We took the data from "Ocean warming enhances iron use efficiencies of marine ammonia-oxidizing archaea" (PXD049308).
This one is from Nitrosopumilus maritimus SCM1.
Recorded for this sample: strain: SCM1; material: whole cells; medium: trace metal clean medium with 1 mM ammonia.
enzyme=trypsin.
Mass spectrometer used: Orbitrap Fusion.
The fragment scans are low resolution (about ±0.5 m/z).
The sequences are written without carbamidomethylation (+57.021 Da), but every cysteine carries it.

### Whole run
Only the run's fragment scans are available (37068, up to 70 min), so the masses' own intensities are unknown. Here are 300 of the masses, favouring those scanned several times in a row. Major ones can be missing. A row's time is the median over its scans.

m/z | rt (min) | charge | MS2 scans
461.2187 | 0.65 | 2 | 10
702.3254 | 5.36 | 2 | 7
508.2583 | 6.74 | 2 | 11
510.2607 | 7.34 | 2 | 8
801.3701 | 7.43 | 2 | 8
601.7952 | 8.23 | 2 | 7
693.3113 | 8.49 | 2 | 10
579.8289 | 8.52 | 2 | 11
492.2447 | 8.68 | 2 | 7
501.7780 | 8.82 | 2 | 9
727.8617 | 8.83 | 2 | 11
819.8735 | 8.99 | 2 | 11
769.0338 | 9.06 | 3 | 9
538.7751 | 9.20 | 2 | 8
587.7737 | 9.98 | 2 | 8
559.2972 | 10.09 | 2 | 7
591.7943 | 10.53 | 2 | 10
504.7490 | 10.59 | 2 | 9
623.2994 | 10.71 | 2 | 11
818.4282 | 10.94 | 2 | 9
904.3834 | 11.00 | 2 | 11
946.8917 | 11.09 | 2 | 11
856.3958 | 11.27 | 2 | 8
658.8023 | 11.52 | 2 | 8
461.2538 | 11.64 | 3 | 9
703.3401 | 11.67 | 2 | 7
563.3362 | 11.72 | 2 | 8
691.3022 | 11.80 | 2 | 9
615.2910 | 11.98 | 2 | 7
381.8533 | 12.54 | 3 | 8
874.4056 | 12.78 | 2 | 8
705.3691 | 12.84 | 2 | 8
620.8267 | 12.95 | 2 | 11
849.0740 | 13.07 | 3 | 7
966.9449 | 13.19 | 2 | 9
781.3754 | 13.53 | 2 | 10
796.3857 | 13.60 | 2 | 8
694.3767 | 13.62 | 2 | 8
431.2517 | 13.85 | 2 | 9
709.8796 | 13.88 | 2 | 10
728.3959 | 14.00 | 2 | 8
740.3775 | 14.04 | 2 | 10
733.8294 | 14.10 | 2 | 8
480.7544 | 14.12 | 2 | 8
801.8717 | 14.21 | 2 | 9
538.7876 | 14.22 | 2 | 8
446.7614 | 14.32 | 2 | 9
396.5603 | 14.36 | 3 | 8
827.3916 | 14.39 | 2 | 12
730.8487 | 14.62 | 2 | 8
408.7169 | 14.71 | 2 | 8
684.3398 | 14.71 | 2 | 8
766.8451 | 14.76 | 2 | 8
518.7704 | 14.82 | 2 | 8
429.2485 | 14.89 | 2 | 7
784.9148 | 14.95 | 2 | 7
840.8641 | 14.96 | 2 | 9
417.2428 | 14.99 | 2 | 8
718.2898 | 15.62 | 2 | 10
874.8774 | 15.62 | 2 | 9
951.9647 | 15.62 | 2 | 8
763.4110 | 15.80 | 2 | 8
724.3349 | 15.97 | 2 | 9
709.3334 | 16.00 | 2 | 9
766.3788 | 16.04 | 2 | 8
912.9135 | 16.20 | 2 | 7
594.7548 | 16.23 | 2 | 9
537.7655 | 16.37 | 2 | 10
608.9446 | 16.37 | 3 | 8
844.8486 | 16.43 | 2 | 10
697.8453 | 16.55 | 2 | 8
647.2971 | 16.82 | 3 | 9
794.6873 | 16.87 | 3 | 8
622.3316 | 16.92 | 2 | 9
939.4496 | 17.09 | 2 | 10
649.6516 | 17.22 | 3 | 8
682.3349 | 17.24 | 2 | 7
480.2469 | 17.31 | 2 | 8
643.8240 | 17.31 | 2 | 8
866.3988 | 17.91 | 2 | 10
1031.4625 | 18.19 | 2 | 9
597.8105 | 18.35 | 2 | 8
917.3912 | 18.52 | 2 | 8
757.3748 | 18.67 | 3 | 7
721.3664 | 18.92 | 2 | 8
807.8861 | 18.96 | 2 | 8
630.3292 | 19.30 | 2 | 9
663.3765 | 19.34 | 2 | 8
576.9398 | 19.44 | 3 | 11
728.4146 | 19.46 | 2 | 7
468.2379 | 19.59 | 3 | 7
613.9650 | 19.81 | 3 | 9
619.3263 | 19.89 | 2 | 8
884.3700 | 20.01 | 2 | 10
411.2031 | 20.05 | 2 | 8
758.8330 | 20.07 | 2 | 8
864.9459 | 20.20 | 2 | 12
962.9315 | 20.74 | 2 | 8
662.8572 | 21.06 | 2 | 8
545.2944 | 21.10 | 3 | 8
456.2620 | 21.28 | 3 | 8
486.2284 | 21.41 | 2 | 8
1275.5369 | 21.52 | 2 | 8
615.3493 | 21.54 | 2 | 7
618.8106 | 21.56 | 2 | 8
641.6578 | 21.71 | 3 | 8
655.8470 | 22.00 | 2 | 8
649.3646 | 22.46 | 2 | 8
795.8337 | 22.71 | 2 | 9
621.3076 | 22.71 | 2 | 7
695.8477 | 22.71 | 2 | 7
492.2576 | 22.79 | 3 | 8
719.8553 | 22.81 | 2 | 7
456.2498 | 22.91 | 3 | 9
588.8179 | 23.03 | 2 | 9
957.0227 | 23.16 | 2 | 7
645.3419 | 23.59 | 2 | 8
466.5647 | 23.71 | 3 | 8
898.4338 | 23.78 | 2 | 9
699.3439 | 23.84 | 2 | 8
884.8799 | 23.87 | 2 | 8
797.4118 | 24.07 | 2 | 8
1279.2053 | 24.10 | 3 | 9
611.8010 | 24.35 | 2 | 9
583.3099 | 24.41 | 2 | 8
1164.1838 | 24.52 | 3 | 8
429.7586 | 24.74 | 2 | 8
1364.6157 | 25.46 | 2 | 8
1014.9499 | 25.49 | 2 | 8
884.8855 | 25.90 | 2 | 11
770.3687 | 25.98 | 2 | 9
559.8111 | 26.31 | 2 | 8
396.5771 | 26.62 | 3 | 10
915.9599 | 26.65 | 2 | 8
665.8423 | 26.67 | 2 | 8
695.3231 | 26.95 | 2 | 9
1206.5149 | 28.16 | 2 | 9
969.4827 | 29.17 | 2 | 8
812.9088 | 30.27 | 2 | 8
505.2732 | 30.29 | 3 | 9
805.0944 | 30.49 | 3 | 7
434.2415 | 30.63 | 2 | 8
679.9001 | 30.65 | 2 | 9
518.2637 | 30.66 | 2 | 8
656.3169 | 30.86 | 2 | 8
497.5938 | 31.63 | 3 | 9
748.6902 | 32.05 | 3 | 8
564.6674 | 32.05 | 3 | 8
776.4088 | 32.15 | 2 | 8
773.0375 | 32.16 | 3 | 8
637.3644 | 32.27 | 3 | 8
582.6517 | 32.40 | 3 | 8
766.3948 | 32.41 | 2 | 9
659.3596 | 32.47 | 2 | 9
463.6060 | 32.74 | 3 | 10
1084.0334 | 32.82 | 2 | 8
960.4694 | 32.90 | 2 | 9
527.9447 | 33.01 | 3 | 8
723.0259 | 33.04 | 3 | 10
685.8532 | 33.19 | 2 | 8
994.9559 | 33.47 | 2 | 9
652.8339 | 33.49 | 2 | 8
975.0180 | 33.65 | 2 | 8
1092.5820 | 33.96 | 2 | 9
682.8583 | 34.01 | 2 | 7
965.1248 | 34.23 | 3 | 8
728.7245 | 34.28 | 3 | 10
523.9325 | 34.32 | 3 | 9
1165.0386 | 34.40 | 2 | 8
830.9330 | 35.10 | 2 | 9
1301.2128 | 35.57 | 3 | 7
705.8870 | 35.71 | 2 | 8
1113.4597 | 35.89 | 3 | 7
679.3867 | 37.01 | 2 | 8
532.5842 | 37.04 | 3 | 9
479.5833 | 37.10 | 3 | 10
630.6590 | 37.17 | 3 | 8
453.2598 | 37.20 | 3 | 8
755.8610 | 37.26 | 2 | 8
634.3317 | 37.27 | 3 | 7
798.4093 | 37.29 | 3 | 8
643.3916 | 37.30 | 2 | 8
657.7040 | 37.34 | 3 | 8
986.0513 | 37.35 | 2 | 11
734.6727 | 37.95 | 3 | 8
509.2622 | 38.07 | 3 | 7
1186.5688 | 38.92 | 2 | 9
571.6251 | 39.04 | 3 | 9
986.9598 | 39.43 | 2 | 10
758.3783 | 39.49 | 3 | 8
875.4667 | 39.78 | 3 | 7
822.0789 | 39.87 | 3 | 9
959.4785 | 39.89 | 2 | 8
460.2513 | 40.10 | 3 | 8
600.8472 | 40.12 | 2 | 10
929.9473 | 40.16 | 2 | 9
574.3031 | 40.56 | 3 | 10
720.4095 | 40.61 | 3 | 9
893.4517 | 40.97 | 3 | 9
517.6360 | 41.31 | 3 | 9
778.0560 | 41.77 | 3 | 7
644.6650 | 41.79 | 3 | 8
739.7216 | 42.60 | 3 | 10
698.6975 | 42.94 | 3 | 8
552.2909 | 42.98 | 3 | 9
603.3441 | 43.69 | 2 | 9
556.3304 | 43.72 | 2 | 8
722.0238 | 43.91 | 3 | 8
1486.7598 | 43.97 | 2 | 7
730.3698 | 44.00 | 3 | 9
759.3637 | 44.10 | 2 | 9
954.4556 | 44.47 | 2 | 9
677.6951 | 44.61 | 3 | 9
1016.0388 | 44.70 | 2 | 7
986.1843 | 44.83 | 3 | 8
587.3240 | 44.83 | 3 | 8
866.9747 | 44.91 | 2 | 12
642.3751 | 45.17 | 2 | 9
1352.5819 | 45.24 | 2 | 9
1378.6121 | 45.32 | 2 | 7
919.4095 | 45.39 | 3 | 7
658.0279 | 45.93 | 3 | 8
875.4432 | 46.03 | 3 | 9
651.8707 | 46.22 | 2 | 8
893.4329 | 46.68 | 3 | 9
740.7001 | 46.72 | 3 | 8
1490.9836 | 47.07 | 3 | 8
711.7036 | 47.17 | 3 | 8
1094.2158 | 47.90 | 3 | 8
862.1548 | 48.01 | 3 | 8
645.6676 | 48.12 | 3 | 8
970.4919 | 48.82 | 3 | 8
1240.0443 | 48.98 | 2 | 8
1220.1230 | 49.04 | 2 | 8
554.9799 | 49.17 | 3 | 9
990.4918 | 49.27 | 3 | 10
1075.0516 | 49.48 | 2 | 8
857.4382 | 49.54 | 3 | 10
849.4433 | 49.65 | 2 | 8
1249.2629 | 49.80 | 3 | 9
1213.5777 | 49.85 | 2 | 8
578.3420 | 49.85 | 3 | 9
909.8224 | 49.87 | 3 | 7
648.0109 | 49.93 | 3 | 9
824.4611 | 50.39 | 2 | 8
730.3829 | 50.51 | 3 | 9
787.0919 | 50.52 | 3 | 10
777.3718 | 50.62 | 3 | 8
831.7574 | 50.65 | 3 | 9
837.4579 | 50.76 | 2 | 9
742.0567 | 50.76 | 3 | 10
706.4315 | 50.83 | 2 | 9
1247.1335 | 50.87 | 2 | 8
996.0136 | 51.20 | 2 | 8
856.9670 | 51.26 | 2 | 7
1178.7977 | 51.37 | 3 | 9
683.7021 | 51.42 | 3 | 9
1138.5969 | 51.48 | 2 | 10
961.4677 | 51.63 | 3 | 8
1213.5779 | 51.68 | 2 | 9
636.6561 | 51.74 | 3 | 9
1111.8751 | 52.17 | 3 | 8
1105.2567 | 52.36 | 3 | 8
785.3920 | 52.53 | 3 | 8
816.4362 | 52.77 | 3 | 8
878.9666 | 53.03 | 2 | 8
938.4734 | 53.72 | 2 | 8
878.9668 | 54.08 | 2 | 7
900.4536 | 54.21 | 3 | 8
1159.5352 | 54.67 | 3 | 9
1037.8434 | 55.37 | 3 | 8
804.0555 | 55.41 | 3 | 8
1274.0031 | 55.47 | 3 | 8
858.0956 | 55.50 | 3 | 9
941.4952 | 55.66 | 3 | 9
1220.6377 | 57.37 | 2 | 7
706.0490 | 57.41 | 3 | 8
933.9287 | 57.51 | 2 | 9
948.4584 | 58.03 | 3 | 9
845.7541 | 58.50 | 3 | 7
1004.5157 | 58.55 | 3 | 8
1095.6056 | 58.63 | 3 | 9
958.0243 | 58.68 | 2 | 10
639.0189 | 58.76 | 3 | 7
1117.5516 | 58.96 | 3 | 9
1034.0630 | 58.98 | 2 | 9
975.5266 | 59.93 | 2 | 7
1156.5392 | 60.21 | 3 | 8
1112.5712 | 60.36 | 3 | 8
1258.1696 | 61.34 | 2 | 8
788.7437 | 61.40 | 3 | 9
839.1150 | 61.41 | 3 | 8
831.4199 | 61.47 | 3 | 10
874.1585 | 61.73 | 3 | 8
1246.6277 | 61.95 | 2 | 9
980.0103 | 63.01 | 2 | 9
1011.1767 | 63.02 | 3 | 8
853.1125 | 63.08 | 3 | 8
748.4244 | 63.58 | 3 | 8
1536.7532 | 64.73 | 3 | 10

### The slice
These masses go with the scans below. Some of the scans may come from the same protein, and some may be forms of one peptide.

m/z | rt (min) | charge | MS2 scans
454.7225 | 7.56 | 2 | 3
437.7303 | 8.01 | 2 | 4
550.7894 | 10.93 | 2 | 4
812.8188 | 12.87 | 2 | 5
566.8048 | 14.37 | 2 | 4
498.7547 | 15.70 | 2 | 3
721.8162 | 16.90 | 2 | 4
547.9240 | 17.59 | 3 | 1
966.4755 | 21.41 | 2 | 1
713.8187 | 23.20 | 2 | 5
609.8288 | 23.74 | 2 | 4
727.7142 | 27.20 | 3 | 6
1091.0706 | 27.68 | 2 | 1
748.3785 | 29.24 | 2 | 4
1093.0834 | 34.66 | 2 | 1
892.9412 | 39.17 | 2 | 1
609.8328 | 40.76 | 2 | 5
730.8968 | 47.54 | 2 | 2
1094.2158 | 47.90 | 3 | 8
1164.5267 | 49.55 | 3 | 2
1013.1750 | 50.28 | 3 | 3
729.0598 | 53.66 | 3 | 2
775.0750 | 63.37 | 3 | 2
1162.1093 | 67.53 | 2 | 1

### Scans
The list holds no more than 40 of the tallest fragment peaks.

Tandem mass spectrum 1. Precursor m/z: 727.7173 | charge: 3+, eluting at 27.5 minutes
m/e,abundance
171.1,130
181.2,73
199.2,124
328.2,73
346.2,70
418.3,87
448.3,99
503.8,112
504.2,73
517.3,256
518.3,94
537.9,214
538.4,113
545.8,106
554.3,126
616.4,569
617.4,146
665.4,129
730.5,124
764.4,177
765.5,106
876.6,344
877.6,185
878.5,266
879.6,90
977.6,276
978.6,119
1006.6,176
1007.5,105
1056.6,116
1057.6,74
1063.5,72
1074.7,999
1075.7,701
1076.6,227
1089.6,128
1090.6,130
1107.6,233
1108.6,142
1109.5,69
Peptide call: LGEVHEVNQTPTFIVVNER
Reliability: 0.99
Peaks accounted for:
  171.1 b2
  418.3 y3
  503.8 b9²⁺
  517.3 y4
  537.9 y9²⁺
  554.3 b10²⁺
  616.4 y5
  617.4 y5+i
  665.4 b6
  764.4 b7
  765.5 b7+i
  876.6 y7
  877.6 y7+i
  878.5 b8
  879.6 b8+i
  977.6 y8
  978.6 y8+i
  1006.6 b9
  1007.5 b9+i
  1056.6 y9-H2O
  1074.7 y9
  1075.7 y9+i
  1089.6 b10-H2O
  1090.6 b10-NH3
  1107.6 b10
  1108.6 b10+i

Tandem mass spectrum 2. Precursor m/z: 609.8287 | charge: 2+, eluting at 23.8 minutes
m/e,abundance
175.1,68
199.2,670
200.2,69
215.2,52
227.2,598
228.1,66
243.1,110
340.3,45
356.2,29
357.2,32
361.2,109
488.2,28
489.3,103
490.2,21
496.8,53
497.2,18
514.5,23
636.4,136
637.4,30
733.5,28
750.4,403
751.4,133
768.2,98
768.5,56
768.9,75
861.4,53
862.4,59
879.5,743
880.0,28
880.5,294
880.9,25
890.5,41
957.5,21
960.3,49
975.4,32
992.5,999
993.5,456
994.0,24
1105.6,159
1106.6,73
Peptide call: ILIENFQGER
Reliability: 0.99
Peaks accounted for:
  175.1 y1
  199.2 a2
  227.2 b2
  340.3 b3
  361.2 y3
  489.3 y4
  490.2 y4+i
  496.8 y8²⁺
  636.4 y5
  637.4 y5+i
  733.5 y6-NH3
  750.4 y6
  751.4 y6+i
  861.4 y7-H2O
  862.4 y7-NH3
  879.5 y7
  992.5 y8
  993.5 y8+i
  1105.6 y9
  1106.6 y9+i

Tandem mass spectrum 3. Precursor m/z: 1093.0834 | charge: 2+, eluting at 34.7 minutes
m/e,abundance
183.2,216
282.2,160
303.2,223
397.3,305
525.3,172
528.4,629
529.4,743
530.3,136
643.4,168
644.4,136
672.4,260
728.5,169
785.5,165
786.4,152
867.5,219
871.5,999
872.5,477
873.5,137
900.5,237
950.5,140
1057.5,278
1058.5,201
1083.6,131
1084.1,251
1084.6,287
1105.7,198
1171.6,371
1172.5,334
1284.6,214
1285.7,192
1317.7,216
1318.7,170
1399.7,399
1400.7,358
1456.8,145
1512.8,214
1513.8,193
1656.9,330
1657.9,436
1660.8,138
Peptide call: YPRPTLPPYMTPIEPQVGK at M+1
Reliability: 0.85
Runners-up: another sequence or form (prob. 0.15)
Peaks accounted for:
  303.2 y3
  528.4 y5
  728.5 b6
  785.5 y14²⁺
  867.5 y8
  950.5 y9-H2O
  1083.6 p-H2O²⁺
  1317.7 b11
  1318.7 b11+i
  1456.8 y13
  1656.9 b14

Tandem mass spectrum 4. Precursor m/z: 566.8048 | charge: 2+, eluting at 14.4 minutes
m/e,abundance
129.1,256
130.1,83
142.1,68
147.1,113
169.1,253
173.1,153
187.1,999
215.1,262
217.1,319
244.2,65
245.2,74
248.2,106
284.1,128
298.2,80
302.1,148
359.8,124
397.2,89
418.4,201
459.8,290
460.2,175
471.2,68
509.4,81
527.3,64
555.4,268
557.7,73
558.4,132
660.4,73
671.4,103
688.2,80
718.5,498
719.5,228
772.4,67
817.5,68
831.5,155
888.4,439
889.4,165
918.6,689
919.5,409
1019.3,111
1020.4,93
Peptide call: DVSIYHGITK
Reliability: 0.99
Peaks accounted for:
  129.1 y1-H2O
  147.1 y1
  187.1 a2
  215.1 b2
  248.2 y2
  284.1 b3-H2O
  302.1 b3
  359.8 y6²⁺
  397.2 b4-H2O
  418.4 y4
  459.8 y8²⁺
  509.4 y9²⁺
  555.4 y5
  557.7 p-H2O²⁺
  718.5 y6
  719.5 y6+i
  772.4 b7
  831.5 y7
  918.6 y8
  919.5 y8+i

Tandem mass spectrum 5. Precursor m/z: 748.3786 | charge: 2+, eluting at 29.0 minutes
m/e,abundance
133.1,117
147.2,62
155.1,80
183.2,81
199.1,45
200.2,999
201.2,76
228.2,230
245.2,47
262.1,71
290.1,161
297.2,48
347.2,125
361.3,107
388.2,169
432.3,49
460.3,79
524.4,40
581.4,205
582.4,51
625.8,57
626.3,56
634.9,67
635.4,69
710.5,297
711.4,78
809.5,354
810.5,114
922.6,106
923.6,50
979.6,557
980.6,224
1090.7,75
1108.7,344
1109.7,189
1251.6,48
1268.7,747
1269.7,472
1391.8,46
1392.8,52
Peptide call: NICEGLVEGYTIK
Reliability: 0.99
Peaks accounted for:
  147.2 y1
  200.2 a2
  228.2 b2
  361.3 y3
  388.2 b3
  524.4 y4
  581.4 y5
  582.4 y5+i
  634.9 y11²⁺
  710.5 y6
  711.4 y6+i
  809.5 y7
  810.5 y7+i
  922.6 y8
  923.6 y8+i
  979.6 y9
  980.6 y9+i
  1090.7 y10-H2O
  1108.7 y10
  1109.7 y10+i
  1251.6 y11-NH3
  1268.7 y11
  1269.7 y11+i

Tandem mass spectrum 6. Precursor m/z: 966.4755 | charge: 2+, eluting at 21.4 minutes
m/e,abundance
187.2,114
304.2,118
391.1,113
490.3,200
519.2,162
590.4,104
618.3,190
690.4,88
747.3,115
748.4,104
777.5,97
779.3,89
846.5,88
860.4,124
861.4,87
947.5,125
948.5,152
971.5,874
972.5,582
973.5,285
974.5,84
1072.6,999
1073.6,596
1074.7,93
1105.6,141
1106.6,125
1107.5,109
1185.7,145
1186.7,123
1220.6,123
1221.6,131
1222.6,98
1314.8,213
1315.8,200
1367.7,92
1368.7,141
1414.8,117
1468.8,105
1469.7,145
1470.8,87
Peptide call: M(ox)QDQVEIPEGVTVTQNK
Reliability: 0.99
Peaks accounted for:
  391.1 b3
  490.3 y4
  519.2 b4
  590.4 a5
  618.3 b5
  690.4 y6
  747.3 b6
  846.5 y8
  860.4 b7
  861.4 b7+i
  1072.6 y10
  1073.6 y10+i
  1185.7 y11
  1186.7 y11+i
  1314.8 y12
  1315.8 y12+i

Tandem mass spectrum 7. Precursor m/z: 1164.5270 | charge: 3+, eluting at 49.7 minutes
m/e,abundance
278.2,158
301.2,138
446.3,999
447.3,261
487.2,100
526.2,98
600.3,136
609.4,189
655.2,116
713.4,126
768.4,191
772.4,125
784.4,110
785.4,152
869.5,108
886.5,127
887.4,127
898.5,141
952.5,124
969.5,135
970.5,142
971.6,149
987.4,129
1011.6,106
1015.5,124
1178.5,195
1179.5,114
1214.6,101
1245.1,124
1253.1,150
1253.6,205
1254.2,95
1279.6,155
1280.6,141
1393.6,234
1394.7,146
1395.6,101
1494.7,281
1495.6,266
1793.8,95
Peptide call: GNDANAELTTPTGACILANLTNTCMDYYPAMK
Reliability: 0.90
Peaks accounted for:
  278.2 y2
  446.3 y4
  447.3 y4+i
  526.2 b6-NH3
  609.4 y5
  655.2 b7-NH3
  768.4 b8-NH3
  772.4 y6
  785.4 b8
  869.5 b9-NH3 or y7-H2O
  886.5 b9
  887.4 y7
  969.5 b10-H2O
  970.5 b10-NH3
  987.4 b10
  1178.5 y9
  1179.5 y9+i
  1214.6 a13
  1253.1 y22²⁺
  1279.6 y10
  1280.6 y10+i
  1393.6 y11
  1394.7 y11+i
  1494.7 y12
  1495.6 y12+i

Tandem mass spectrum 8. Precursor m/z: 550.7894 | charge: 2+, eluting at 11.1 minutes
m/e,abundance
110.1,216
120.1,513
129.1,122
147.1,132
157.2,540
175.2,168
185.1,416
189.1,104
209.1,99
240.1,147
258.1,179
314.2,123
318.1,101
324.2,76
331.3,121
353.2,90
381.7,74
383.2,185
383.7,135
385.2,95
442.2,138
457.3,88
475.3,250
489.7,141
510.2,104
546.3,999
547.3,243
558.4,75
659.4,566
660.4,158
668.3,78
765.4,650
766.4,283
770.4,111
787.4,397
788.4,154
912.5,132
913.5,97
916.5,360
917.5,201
Peptide call: ALEQIANADR
Reliability: 0.99
Peaks accounted for:
  157.2 a2 or y1-H2O
  175.2 y1
  185.1 b2
  314.2 b3
  442.2 b4
  457.3 y4-H2O
  475.3 y4
  546.3 y5
  547.3 y5+i
  659.4 y6
  660.4 y6+i
  787.4 y7
  788.4 y7+i
  916.5 y8
  917.5 y8+i

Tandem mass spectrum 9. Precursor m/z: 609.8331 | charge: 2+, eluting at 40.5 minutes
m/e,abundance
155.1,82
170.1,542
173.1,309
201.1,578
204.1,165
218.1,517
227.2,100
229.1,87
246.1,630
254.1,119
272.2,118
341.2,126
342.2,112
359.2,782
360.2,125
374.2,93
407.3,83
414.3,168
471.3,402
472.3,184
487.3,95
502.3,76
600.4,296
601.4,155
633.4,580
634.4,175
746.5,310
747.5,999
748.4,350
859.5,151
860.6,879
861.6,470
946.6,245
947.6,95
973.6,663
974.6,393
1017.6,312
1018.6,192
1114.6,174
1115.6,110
Peptide call: NMLLFEGPLGK
Reliability: 0.99
Peaks accounted for:
  204.1 y2
  218.1 a2
  229.1 b2-NH3
  246.1 b2
  341.2 b3-H2O
  359.2 b3
  360.2 b3+i
  374.2 y7²⁺
  414.3 y4
  471.3 y5
  472.3 b4
  487.3 y9²⁺
  600.4 y6
  747.5 y7
  860.6 y8
  861.6 y8+i
  973.6 y9
  974.6 y9+i

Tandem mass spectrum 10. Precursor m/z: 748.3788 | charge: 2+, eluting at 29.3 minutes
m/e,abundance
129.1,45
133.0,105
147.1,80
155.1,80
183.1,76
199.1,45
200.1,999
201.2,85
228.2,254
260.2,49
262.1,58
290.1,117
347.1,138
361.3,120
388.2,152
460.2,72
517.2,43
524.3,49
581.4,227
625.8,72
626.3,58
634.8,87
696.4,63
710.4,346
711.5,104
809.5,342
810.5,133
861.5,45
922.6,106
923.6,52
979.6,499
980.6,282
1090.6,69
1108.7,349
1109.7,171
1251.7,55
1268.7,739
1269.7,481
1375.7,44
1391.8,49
The same precursor as scan 5 and at about the same time. The peaks in common include that scan's y5, y6, y7, y8, y9, y10, y11 and y11²⁺.
Peptide call: NICEGLVEGYTIK
Reliability: 0.99
Peaks accounted for:
  129.1 y1-H2O
  147.1 y1
  200.1 a2
  228.2 b2
  260.2 y2
  361.3 y3
  388.2 b3
  517.2 b4
  524.3 y4
  581.4 y5
  625.8 y11-H2O²⁺
  634.8 y11²⁺
  710.4 y6
  711.5 y6+i
  809.5 y7
  810.5 y7+i
  922.6 y8
  923.6 y8+i
  979.6 y9
  980.6 y9+i
  1090.6 y10-H2O
  1108.7 y10
  1109.7 y10+i
  1251.7 y11-NH3
  1268.7 y11
  1269.7 y11+i

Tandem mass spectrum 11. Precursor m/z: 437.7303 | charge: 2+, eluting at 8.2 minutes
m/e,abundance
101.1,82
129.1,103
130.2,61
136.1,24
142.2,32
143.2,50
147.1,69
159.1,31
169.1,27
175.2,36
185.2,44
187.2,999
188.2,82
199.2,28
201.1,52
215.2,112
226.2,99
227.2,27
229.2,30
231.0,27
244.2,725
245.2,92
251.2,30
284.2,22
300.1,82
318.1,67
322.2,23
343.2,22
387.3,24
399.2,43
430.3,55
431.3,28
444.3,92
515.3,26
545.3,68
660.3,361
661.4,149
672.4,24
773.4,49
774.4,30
Peptide call: TLDDSVPK
Reliability: 0.99
Peaks accounted for:
  129.1 y1-H2O
  147.1 y1
  187.2 a2
  215.2 b2
  226.2 y2-H2O
  244.2 y2
  343.2 y3
  387.3 y7²⁺
  430.3 y4
  545.3 y5
  660.3 y6
  661.4 y6+i
  773.4 y7
  774.4 y7+i

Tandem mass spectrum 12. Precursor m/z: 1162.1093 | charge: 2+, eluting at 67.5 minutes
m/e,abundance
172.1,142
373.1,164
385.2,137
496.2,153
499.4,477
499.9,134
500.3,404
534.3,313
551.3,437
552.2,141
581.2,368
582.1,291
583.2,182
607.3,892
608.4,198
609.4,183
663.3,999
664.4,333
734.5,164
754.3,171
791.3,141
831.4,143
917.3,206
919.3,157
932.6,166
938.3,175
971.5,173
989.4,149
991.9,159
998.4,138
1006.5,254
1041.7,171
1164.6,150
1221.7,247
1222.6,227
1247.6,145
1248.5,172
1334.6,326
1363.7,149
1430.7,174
Peptide call: TMITEATQILGTSEITVTTNAK
Reliability: 0.60
Runners-up: another sequence or form (prob. 0.40)
Peaks accounted for:
  534.3 y5
  734.5 y7
  971.5 b9-H2O
  989.4 b9
  1164.6 y11
  1221.7 y12
  1222.6 y12+i
  1334.6 y13
  1430.7 y14-NH3

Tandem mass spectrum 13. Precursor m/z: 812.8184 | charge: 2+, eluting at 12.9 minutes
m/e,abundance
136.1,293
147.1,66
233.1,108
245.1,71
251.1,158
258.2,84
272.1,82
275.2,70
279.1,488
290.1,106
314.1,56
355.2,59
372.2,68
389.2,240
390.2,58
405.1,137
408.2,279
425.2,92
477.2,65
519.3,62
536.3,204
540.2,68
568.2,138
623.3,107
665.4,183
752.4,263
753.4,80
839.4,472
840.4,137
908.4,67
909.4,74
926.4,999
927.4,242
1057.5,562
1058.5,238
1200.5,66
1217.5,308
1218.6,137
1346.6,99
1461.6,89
Peptide call: YDECMSSSEFNQK
Reliability: 0.99
Peaks accounted for:
  147.1 y1
  251.1 a2
  258.2 y2-NH3
  275.2 y2
  279.1 b2
  372.2 y3-NH3
  389.2 y3
  408.2 b3
  519.3 y4-NH3
  536.3 y4
  540.2 a4
  568.2 b4
  665.4 y5
  752.4 y6
  753.4 y6+i
  839.4 y7
  840.4 y7+i
  908.4 y8-H2O
  909.4 y8-NH3
  926.4 y8
  927.4 y8+i
  1057.5 y9
  1058.5 y9+i
  1200.5 y10-NH3
  1217.5 y10
  1218.6 y10+i
  1346.6 y11
  1461.6 y12

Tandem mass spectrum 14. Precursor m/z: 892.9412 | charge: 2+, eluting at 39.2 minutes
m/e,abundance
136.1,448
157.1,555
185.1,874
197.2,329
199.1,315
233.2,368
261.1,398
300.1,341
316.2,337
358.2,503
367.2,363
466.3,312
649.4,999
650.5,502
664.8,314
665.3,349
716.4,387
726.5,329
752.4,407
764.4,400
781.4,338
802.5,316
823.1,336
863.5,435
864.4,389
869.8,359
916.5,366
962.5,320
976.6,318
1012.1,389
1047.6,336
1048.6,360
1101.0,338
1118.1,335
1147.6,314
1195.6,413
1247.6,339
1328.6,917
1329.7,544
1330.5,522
Peptide call: IFAESCINSLISSESK
Reliability: 0.60
Runners-up: another sequence or form (prob. 0.40)
Peaks accounted for:
  233.2 a2
  261.1 b2

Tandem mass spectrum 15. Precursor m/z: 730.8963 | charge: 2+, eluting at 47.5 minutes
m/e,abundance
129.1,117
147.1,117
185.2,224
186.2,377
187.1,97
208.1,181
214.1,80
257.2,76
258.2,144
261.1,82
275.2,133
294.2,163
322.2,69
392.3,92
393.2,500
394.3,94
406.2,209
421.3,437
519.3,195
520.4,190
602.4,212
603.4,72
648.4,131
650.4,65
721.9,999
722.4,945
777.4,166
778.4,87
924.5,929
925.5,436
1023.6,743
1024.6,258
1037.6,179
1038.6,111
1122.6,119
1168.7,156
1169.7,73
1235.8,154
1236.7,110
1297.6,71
Peptide call: QPLVVFEELMQK
Reliability: 0.99
Peaks accounted for:
  129.1 y1-H2O
  147.1 y1
  208.1 b2-H2O
  257.2 y2-H2O
  258.2 y2-NH3
  275.2 y2
  322.2 b3-NH3
  406.2 y3
  421.3 b4-NH3
  519.3 y4 or b5-H2O
  648.4 y5
  721.9 p-H2O²⁺
  777.4 y6
  778.4 y6+i
  924.5 y7
  925.5 y7+i
  1023.6 y8
  1024.6 y8+i
  1037.6 b9-H2O
  1122.6 y9
  1168.7 b10-H2O
  1235.8 y10
  1236.7 y10+i
  1297.6 b11-NH3

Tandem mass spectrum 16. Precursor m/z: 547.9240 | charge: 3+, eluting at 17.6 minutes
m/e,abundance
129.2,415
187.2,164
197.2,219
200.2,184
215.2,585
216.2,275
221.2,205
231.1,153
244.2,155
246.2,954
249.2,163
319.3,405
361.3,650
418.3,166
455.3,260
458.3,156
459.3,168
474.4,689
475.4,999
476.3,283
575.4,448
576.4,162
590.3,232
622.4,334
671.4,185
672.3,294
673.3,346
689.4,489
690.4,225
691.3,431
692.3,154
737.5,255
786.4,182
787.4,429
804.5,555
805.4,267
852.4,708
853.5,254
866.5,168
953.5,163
Peptide call: SKDGAMTFDNTIDAR
Reliability: 0.99
Peaks accounted for:
  246.2 y2
  361.3 y3
  459.3 b5
  474.4 y4
  575.4 y5
  576.4 y5+i
  590.3 b6
  671.4 y6-H2O
  672.3 y6-NH3
  673.3 b7-H2O
  689.4 y6
  690.4 y6+i
  691.3 b7
  692.3 b7+i
  786.4 y7-H2O
  804.5 y7
  805.4 y7+i
  953.5 b9

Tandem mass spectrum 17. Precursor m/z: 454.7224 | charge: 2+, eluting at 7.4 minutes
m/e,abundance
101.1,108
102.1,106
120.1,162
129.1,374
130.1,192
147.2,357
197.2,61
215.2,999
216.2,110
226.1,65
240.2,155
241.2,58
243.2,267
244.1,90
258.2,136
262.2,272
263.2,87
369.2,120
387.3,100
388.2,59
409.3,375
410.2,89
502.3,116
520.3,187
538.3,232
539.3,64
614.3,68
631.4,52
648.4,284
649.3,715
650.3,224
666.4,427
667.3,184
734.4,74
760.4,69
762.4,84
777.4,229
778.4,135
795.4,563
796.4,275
Peptide call: LEQEFDK
Reliability: 0.99
Peaks accounted for:
  120.1 imm(F)
  129.1 y1-H2O
  147.2 y1
  215.2 a2
  226.1 b2-NH3
  243.2 b2
  262.2 y2
  409.3 y3
  410.2 y3+i
  520.3 y4-H2O
  538.3 y4
  539.3 y4+i
  648.4 y5-H2O
  649.3 y5-NH3
  650.3 y5-NH3+i
  666.4 y5
  667.3 y5+i
  734.4 a6
  762.4 b6
  777.4 y6-H2O
  795.4 y6
  796.4 y6+i

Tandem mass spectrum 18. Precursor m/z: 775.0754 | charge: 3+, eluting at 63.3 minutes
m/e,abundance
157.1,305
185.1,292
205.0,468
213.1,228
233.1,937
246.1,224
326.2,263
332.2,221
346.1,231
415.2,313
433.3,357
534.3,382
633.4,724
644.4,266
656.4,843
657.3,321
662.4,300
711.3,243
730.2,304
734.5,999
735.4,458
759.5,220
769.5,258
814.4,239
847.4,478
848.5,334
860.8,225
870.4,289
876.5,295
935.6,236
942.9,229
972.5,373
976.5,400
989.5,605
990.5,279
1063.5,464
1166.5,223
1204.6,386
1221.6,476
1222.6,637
Peptide call: TMITEATQILGTSEITVTTNAK
Reliability: 0.99
Peaks accounted for:
  205.0 a2
  233.1 b2
  332.2 y3
  346.1 b3
  433.3 y4
  534.3 y5
  633.4 y6
  734.5 y7
  735.4 y7+i
  847.4 y8
  848.5 y8+i
  876.5 b8
  976.5 y9
  989.5 b9 or y19²⁺
  1063.5 y10
  1221.6 y12

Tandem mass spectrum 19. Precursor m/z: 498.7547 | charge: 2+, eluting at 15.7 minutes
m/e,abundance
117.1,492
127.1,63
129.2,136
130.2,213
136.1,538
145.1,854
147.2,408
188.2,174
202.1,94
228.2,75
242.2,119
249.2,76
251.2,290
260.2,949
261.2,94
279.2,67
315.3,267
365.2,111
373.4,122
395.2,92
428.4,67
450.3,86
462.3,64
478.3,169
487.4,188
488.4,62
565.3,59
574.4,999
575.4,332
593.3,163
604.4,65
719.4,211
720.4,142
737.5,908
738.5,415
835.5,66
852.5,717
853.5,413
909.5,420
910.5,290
Peptide call: SGDYSNLIK
Reliability: 0.99
Peaks accounted for:
  117.1 a2
  127.1 b2-H2O
  129.2 y1-H2O
  130.2 y1-NH3
  136.1 imm(Y)
  145.1 b2
  147.2 y1
  242.2 b3-H2O
  260.2 b3 or y2
  373.4 y3
  395.2 a4
  487.4 y4
  488.4 y4+i
  574.4 y5
  575.4 y5+i
  719.4 b7-H2O
  737.5 y6
  738.5 y6+i
  835.5 y7-NH3
  852.5 y7
  853.5 y7+i
  909.5 y8
  910.5 y8+i

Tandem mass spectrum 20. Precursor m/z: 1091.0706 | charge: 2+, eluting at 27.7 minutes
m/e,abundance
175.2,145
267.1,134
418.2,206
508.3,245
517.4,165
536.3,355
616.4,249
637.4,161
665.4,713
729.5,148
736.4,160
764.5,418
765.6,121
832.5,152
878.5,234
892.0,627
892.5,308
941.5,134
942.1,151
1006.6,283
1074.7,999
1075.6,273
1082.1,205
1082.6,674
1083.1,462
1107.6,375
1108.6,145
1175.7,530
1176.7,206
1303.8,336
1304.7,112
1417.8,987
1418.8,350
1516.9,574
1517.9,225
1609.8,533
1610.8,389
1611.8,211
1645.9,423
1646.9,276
Same neutral mass as scan 1, in a different charge state and at about the same time. Shared peaks include that scan's b7, b8, b9, b10, y3, y4, y5 and y9.
Peptide call: LGEVHEVNQTPTFIVVNER
Reliability: 0.99
Peaks accounted for:
  175.2 y1
  418.2 y3
  508.3 a5
  517.4 y4
  536.3 b5
  616.4 y5
  637.4 a6
  665.4 b6
  729.5 y6
  736.4 a7
  764.5 b7
  765.6 b7+i
  878.5 b8
  892.0 y15²⁺
  941.5 y16²⁺
  1006.6 b9
  1074.7 y9
  1075.6 y9+i
  1082.1 p-H2O²⁺
  1107.6 b10
  1108.6 b10+i
  1175.7 y10
  1176.7 y10+i
  1303.8 y11
  1304.7 y11+i
  1417.8 y12
  1418.8 y12+i
  1516.9 y13
  1517.9 y13+i
  1645.9 y14

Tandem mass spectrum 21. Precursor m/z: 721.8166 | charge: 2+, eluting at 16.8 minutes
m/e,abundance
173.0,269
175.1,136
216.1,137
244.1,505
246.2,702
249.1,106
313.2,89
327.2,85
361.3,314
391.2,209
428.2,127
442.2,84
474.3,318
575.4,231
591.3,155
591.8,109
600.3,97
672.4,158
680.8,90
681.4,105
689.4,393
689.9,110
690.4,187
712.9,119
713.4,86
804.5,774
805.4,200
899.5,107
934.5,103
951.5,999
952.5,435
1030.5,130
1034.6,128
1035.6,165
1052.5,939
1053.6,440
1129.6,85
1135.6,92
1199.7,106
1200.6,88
Relative to scan 16, the neutral mass is about 199.13 Da lighter. The peaks in common include scan 16's y2, y3, y4, y5, y6 and y7. Moved by the same mass: that scan's b6 to 391.2 (b4 here).
Peptide call: DGAM(ox)TFDNTIDAR
Reliability: 0.99
Peaks accounted for:
  173.0 b2
  175.1 y1
  216.1 a3
  244.1 b3
  246.2 y2
  361.3 y3
  391.2 b4
  474.3 y4
  575.4 y5
  591.3 y10-H2O²⁺
  600.3 y10²⁺
  672.4 y6-NH3
  689.4 y6
  712.9 p-H2O²⁺
  804.5 y7
  805.4 y7+i
  934.5 y8-NH3
  951.5 y8
  952.5 y8+i
  1034.6 y9-H2O
  1035.6 y9-NH3
  1052.5 y9
  1053.6 y9+i
  1199.7 y10
  1200.6 y10+i

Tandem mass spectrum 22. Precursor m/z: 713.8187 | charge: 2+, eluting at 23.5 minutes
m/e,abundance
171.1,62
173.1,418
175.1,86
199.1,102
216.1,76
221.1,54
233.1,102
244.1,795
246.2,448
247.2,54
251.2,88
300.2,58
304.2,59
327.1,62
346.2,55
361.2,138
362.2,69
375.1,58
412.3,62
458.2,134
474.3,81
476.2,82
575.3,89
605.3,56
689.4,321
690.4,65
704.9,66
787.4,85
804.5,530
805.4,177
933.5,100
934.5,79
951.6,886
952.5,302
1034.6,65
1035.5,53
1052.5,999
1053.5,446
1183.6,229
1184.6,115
Compared with scan 21, the neutral mass is about 16.00 Da lighter. Shared peaks include scan 21's y2, y3, y4, y5, y6, y7, y8 and y9. Moved by the same mass: scan 21's b4 to 375.1, y10 to 1183.6.
Peptide call: DGAMTFDNTIDAR
Reliability: 0.99
Peaks accounted for:
  173.1 b2
  175.1 y1
  216.1 a3
  244.1 b3
  246.2 y2
  361.2 y3
  375.1 b4
  458.2 b5-H2O
  474.3 y4
  476.2 b5
  575.3 y5
  605.3 b6-H2O
  689.4 y6
  690.4 y6+i
  704.9 p-H2O²⁺
  787.4 y7-NH3
  804.5 y7
  805.4 y7+i
  933.5 y8-H2O
  951.6 y8
  952.5 y8+i
  1034.6 y9-H2O
  1052.5 y9
  1053.5 y9+i
  1183.6 y10
  1184.6 y10+i

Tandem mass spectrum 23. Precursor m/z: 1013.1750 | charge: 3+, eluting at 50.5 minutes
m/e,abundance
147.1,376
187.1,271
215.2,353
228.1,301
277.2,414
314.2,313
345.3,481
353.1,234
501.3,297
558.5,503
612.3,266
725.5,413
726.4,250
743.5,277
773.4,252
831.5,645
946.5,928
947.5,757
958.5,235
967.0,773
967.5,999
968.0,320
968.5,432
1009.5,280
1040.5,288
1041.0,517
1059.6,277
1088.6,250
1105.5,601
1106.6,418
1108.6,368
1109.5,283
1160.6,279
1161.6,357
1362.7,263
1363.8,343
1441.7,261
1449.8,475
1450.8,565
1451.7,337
Peptide call: DVVQSTLSQFPGSELSSDTIDCLGGVVVK
Reliability: 0.99
Peaks accounted for:
  147.1 y1
  187.1 a2
  215.2 b2
  228.1 y2-H2O
  314.2 b3
  345.3 y3
  501.3 y5
  558.5 y6
  612.3 b6-H2O
  725.5 y14²⁺
  743.5 b7
  773.4 y15-NH3²⁺ or y15-H2O²⁺
  831.5 y8
  946.5 y9
  958.5 b9
  967.0 y19²⁺
  1040.5 y20²⁺
  1059.6 y10
  1088.6 b10-NH3
  1105.5 b10
  1106.6 b10+i
  1160.6 y11
  1362.7 y13
  1449.8 y14

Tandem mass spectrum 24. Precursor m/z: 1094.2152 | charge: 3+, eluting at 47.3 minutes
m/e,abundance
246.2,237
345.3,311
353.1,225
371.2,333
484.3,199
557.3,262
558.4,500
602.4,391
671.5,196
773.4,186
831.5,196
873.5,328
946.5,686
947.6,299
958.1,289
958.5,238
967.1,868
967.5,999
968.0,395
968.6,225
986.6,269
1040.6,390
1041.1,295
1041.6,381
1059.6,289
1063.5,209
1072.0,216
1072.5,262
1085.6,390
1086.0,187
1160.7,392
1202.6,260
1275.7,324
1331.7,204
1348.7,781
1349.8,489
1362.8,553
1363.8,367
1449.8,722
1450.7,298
Relative to scan 23, the neutral mass is about 243.12 Da heavier. Shared peaks include that scan's y8, y9, y10, y11, y13, y14, y19²⁺ and y20²⁺. Shifted by that mass: that scan's b3 to 557.3 (b5 here), b7 to 986.6 (b9 here), b10 to 1348.7 (b12 here).
Peptide call: DKDVVQSTLSQFPGSELSSDTIDCLGGVVVK
Reliability: 0.99
Peaks accounted for:
  246.2 y2
  345.3 y3
  484.3 y5-NH3
  557.3 b5
  558.4 y6
  671.5 y7
  831.5 y8
  873.5 b8
  946.5 y9
  947.6 y9+i
  958.1 y19-H2O²⁺
  967.1 y19²⁺
  986.6 b9
  1040.6 y20²⁺
  1059.6 y10
  1160.7 y11
  1275.7 y12
  1331.7 b12-NH3
  1348.7 b12
  1349.8 b12+i
  1362.8 y13
  1363.8 y13+i
  1449.8 y14
  1450.7 y14+i

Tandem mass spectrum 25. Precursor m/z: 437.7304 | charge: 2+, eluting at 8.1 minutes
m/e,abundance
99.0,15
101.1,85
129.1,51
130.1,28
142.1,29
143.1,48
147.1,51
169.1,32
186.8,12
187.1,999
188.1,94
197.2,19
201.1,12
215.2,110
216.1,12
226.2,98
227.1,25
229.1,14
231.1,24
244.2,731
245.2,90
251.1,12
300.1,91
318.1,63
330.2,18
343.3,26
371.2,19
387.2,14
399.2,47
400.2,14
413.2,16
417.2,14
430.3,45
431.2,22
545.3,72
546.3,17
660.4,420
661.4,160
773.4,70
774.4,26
The same precursor as scan 11 and at about the same time. Recurring here: that scan's b2, y1, y2, y3, y4, y5, y6 and y7.
Peptide call: TLDDSVPK
Reliability: 0.99
Peaks accounted for:
  129.1 y1-H2O
  147.1 y1
  187.1 a2
  197.2 b2-H2O
  215.2 b2
  226.2 y2-H2O
  244.2 y2
  343.3 y3
  430.3 y4
  545.3 y5
  546.3 y5+i
  660.4 y6
  661.4 y6+i
  773.4 y7
  774.4 y7+i

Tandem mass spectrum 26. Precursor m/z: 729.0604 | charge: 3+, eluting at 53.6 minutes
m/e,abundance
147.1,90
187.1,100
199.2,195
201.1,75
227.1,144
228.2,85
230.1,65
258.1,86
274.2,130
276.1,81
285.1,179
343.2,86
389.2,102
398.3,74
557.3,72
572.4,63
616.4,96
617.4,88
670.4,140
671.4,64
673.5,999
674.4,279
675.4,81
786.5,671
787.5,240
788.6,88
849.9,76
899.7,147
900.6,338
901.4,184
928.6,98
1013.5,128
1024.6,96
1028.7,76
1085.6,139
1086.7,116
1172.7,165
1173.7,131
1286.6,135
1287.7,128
Peptide call: ILETNVDDISGEILGNLIEK
Reliability: 0.99
Peaks accounted for:
  147.1 y1
  199.2 a2
  227.1 b2
  258.1 y2-H2O
  276.1 y2
  389.2 y3
  616.4 y5
  670.4 b6
  671.4 b6+i
  673.5 y6
  674.4 y6+i
  786.5 y7
  787.5 y7+i
  899.7 y8
  900.6 b8
  901.4 b8+i
  1013.5 b9
  1028.7 y9
  1085.6 y10
  1086.7 y10+i
  1172.7 y11
  1173.7 y11+i
  1286.6 b12
  1287.7 b12+i

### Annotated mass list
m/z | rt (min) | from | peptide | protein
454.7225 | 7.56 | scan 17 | LEQEFDK | atpE
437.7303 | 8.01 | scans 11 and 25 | TLDDSVPK | atpE
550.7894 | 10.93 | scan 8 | ALEQIANADR | atpE
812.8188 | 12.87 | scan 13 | YDECMSSSEFNQK | DSBA oxidoreductase (A9A3C2)
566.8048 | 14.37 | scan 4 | DVSIYHGITK | Nickel pincer cofactor biosynthesis protein LarC (A9A451)
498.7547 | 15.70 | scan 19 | SGDYSNLIK | atpE
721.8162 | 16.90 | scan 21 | DGAM(ox)TFDNTIDAR | atpE
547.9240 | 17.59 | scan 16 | SKDGAMTFDNTIDAR | atpE
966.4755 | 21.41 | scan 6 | M(ox)QDQVEIPEGVTVTQNK | rpl6
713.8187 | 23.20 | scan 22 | DGAMTFDNTIDAR | atpE
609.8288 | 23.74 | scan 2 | ILIENFQGER | rpl6
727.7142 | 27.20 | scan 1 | LGEVHEVNQTPTFIVVNER | DSBA oxidoreductase (A9A3C2)
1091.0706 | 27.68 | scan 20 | LGEVHEVNQTPTFIVVNER | DSBA oxidoreductase (A9A3C2)
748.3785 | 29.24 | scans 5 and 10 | NICEGLVEGYTIK | rpl6
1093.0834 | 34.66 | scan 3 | YPRPTLPPYMTPIEPQVGK at M+1 | Ammonia monooxygenase (A9A4U2)
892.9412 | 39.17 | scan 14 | IFAESCINSLISSESK (uncertain) | Nickel pincer cofactor biosynthesis protein LarC (A9A451), if the peptide is right
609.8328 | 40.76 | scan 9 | NMLLFEGPLGK | rpl6
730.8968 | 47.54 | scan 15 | QPLVVFEELMQK | DSBA oxidoreductase (A9A3C2)
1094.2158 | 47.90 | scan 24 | DKDVVQSTLSQFPGSELSSDTIDCLGGVVVK | atpE
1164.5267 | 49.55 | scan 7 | GNDANAELTTPTGACILANLTNTCMDYYPAMK | Nickel pincer cofactor biosynthesis protein LarC (A9A451)
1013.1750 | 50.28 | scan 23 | DVVQSTLSQFPGSELSSDTIDCLGGVVVK | atpE
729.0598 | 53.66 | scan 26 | ILETNVDDISGEILGNLIEK | Nickel pincer cofactor biosynthesis protein LarC (A9A451)
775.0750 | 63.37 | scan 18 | TMITEATQILGTSEITVTTNAK | atpE
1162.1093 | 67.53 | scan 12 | TMITEATQILGTSEITVTTNAK (uncertain) | atpE, if the peptide is right

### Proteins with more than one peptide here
- Scans 1, 13, 15 and 20: 3 peptides of DSBA oxidoreductase (Nmar_0655, A9A3C2). These scans cover residues 159-171, 178-196 and 206-217 of its 219 residues.
- Scans 2, 5, 6, 9 and 10: 4 peptides of Large ribosomal subunit protein uL6 (rpl6, A9A5H9). These scans cover residues 9-36, 79-91 and 110-119 of its 185 residues.
- Scans 4, 7 and 26: 3 peptides of Nickel pincer cofactor biosynthesis protein LarC (Nmar_0339, A9A451). These scans cover residues 194-225, 262-281 and 289-298 of its 406 residues. Scan 14 may belong here too.
- Scans 8, 11, 16, 17, 18, 19, 21, 22, 23, 24 and 25: 9 peptides of A-type ATP synthase subunit E (atpE, A9A2R1). These scans cover residues 35-49 and 92-178 of its 198 residues. Scan 12 may belong here too.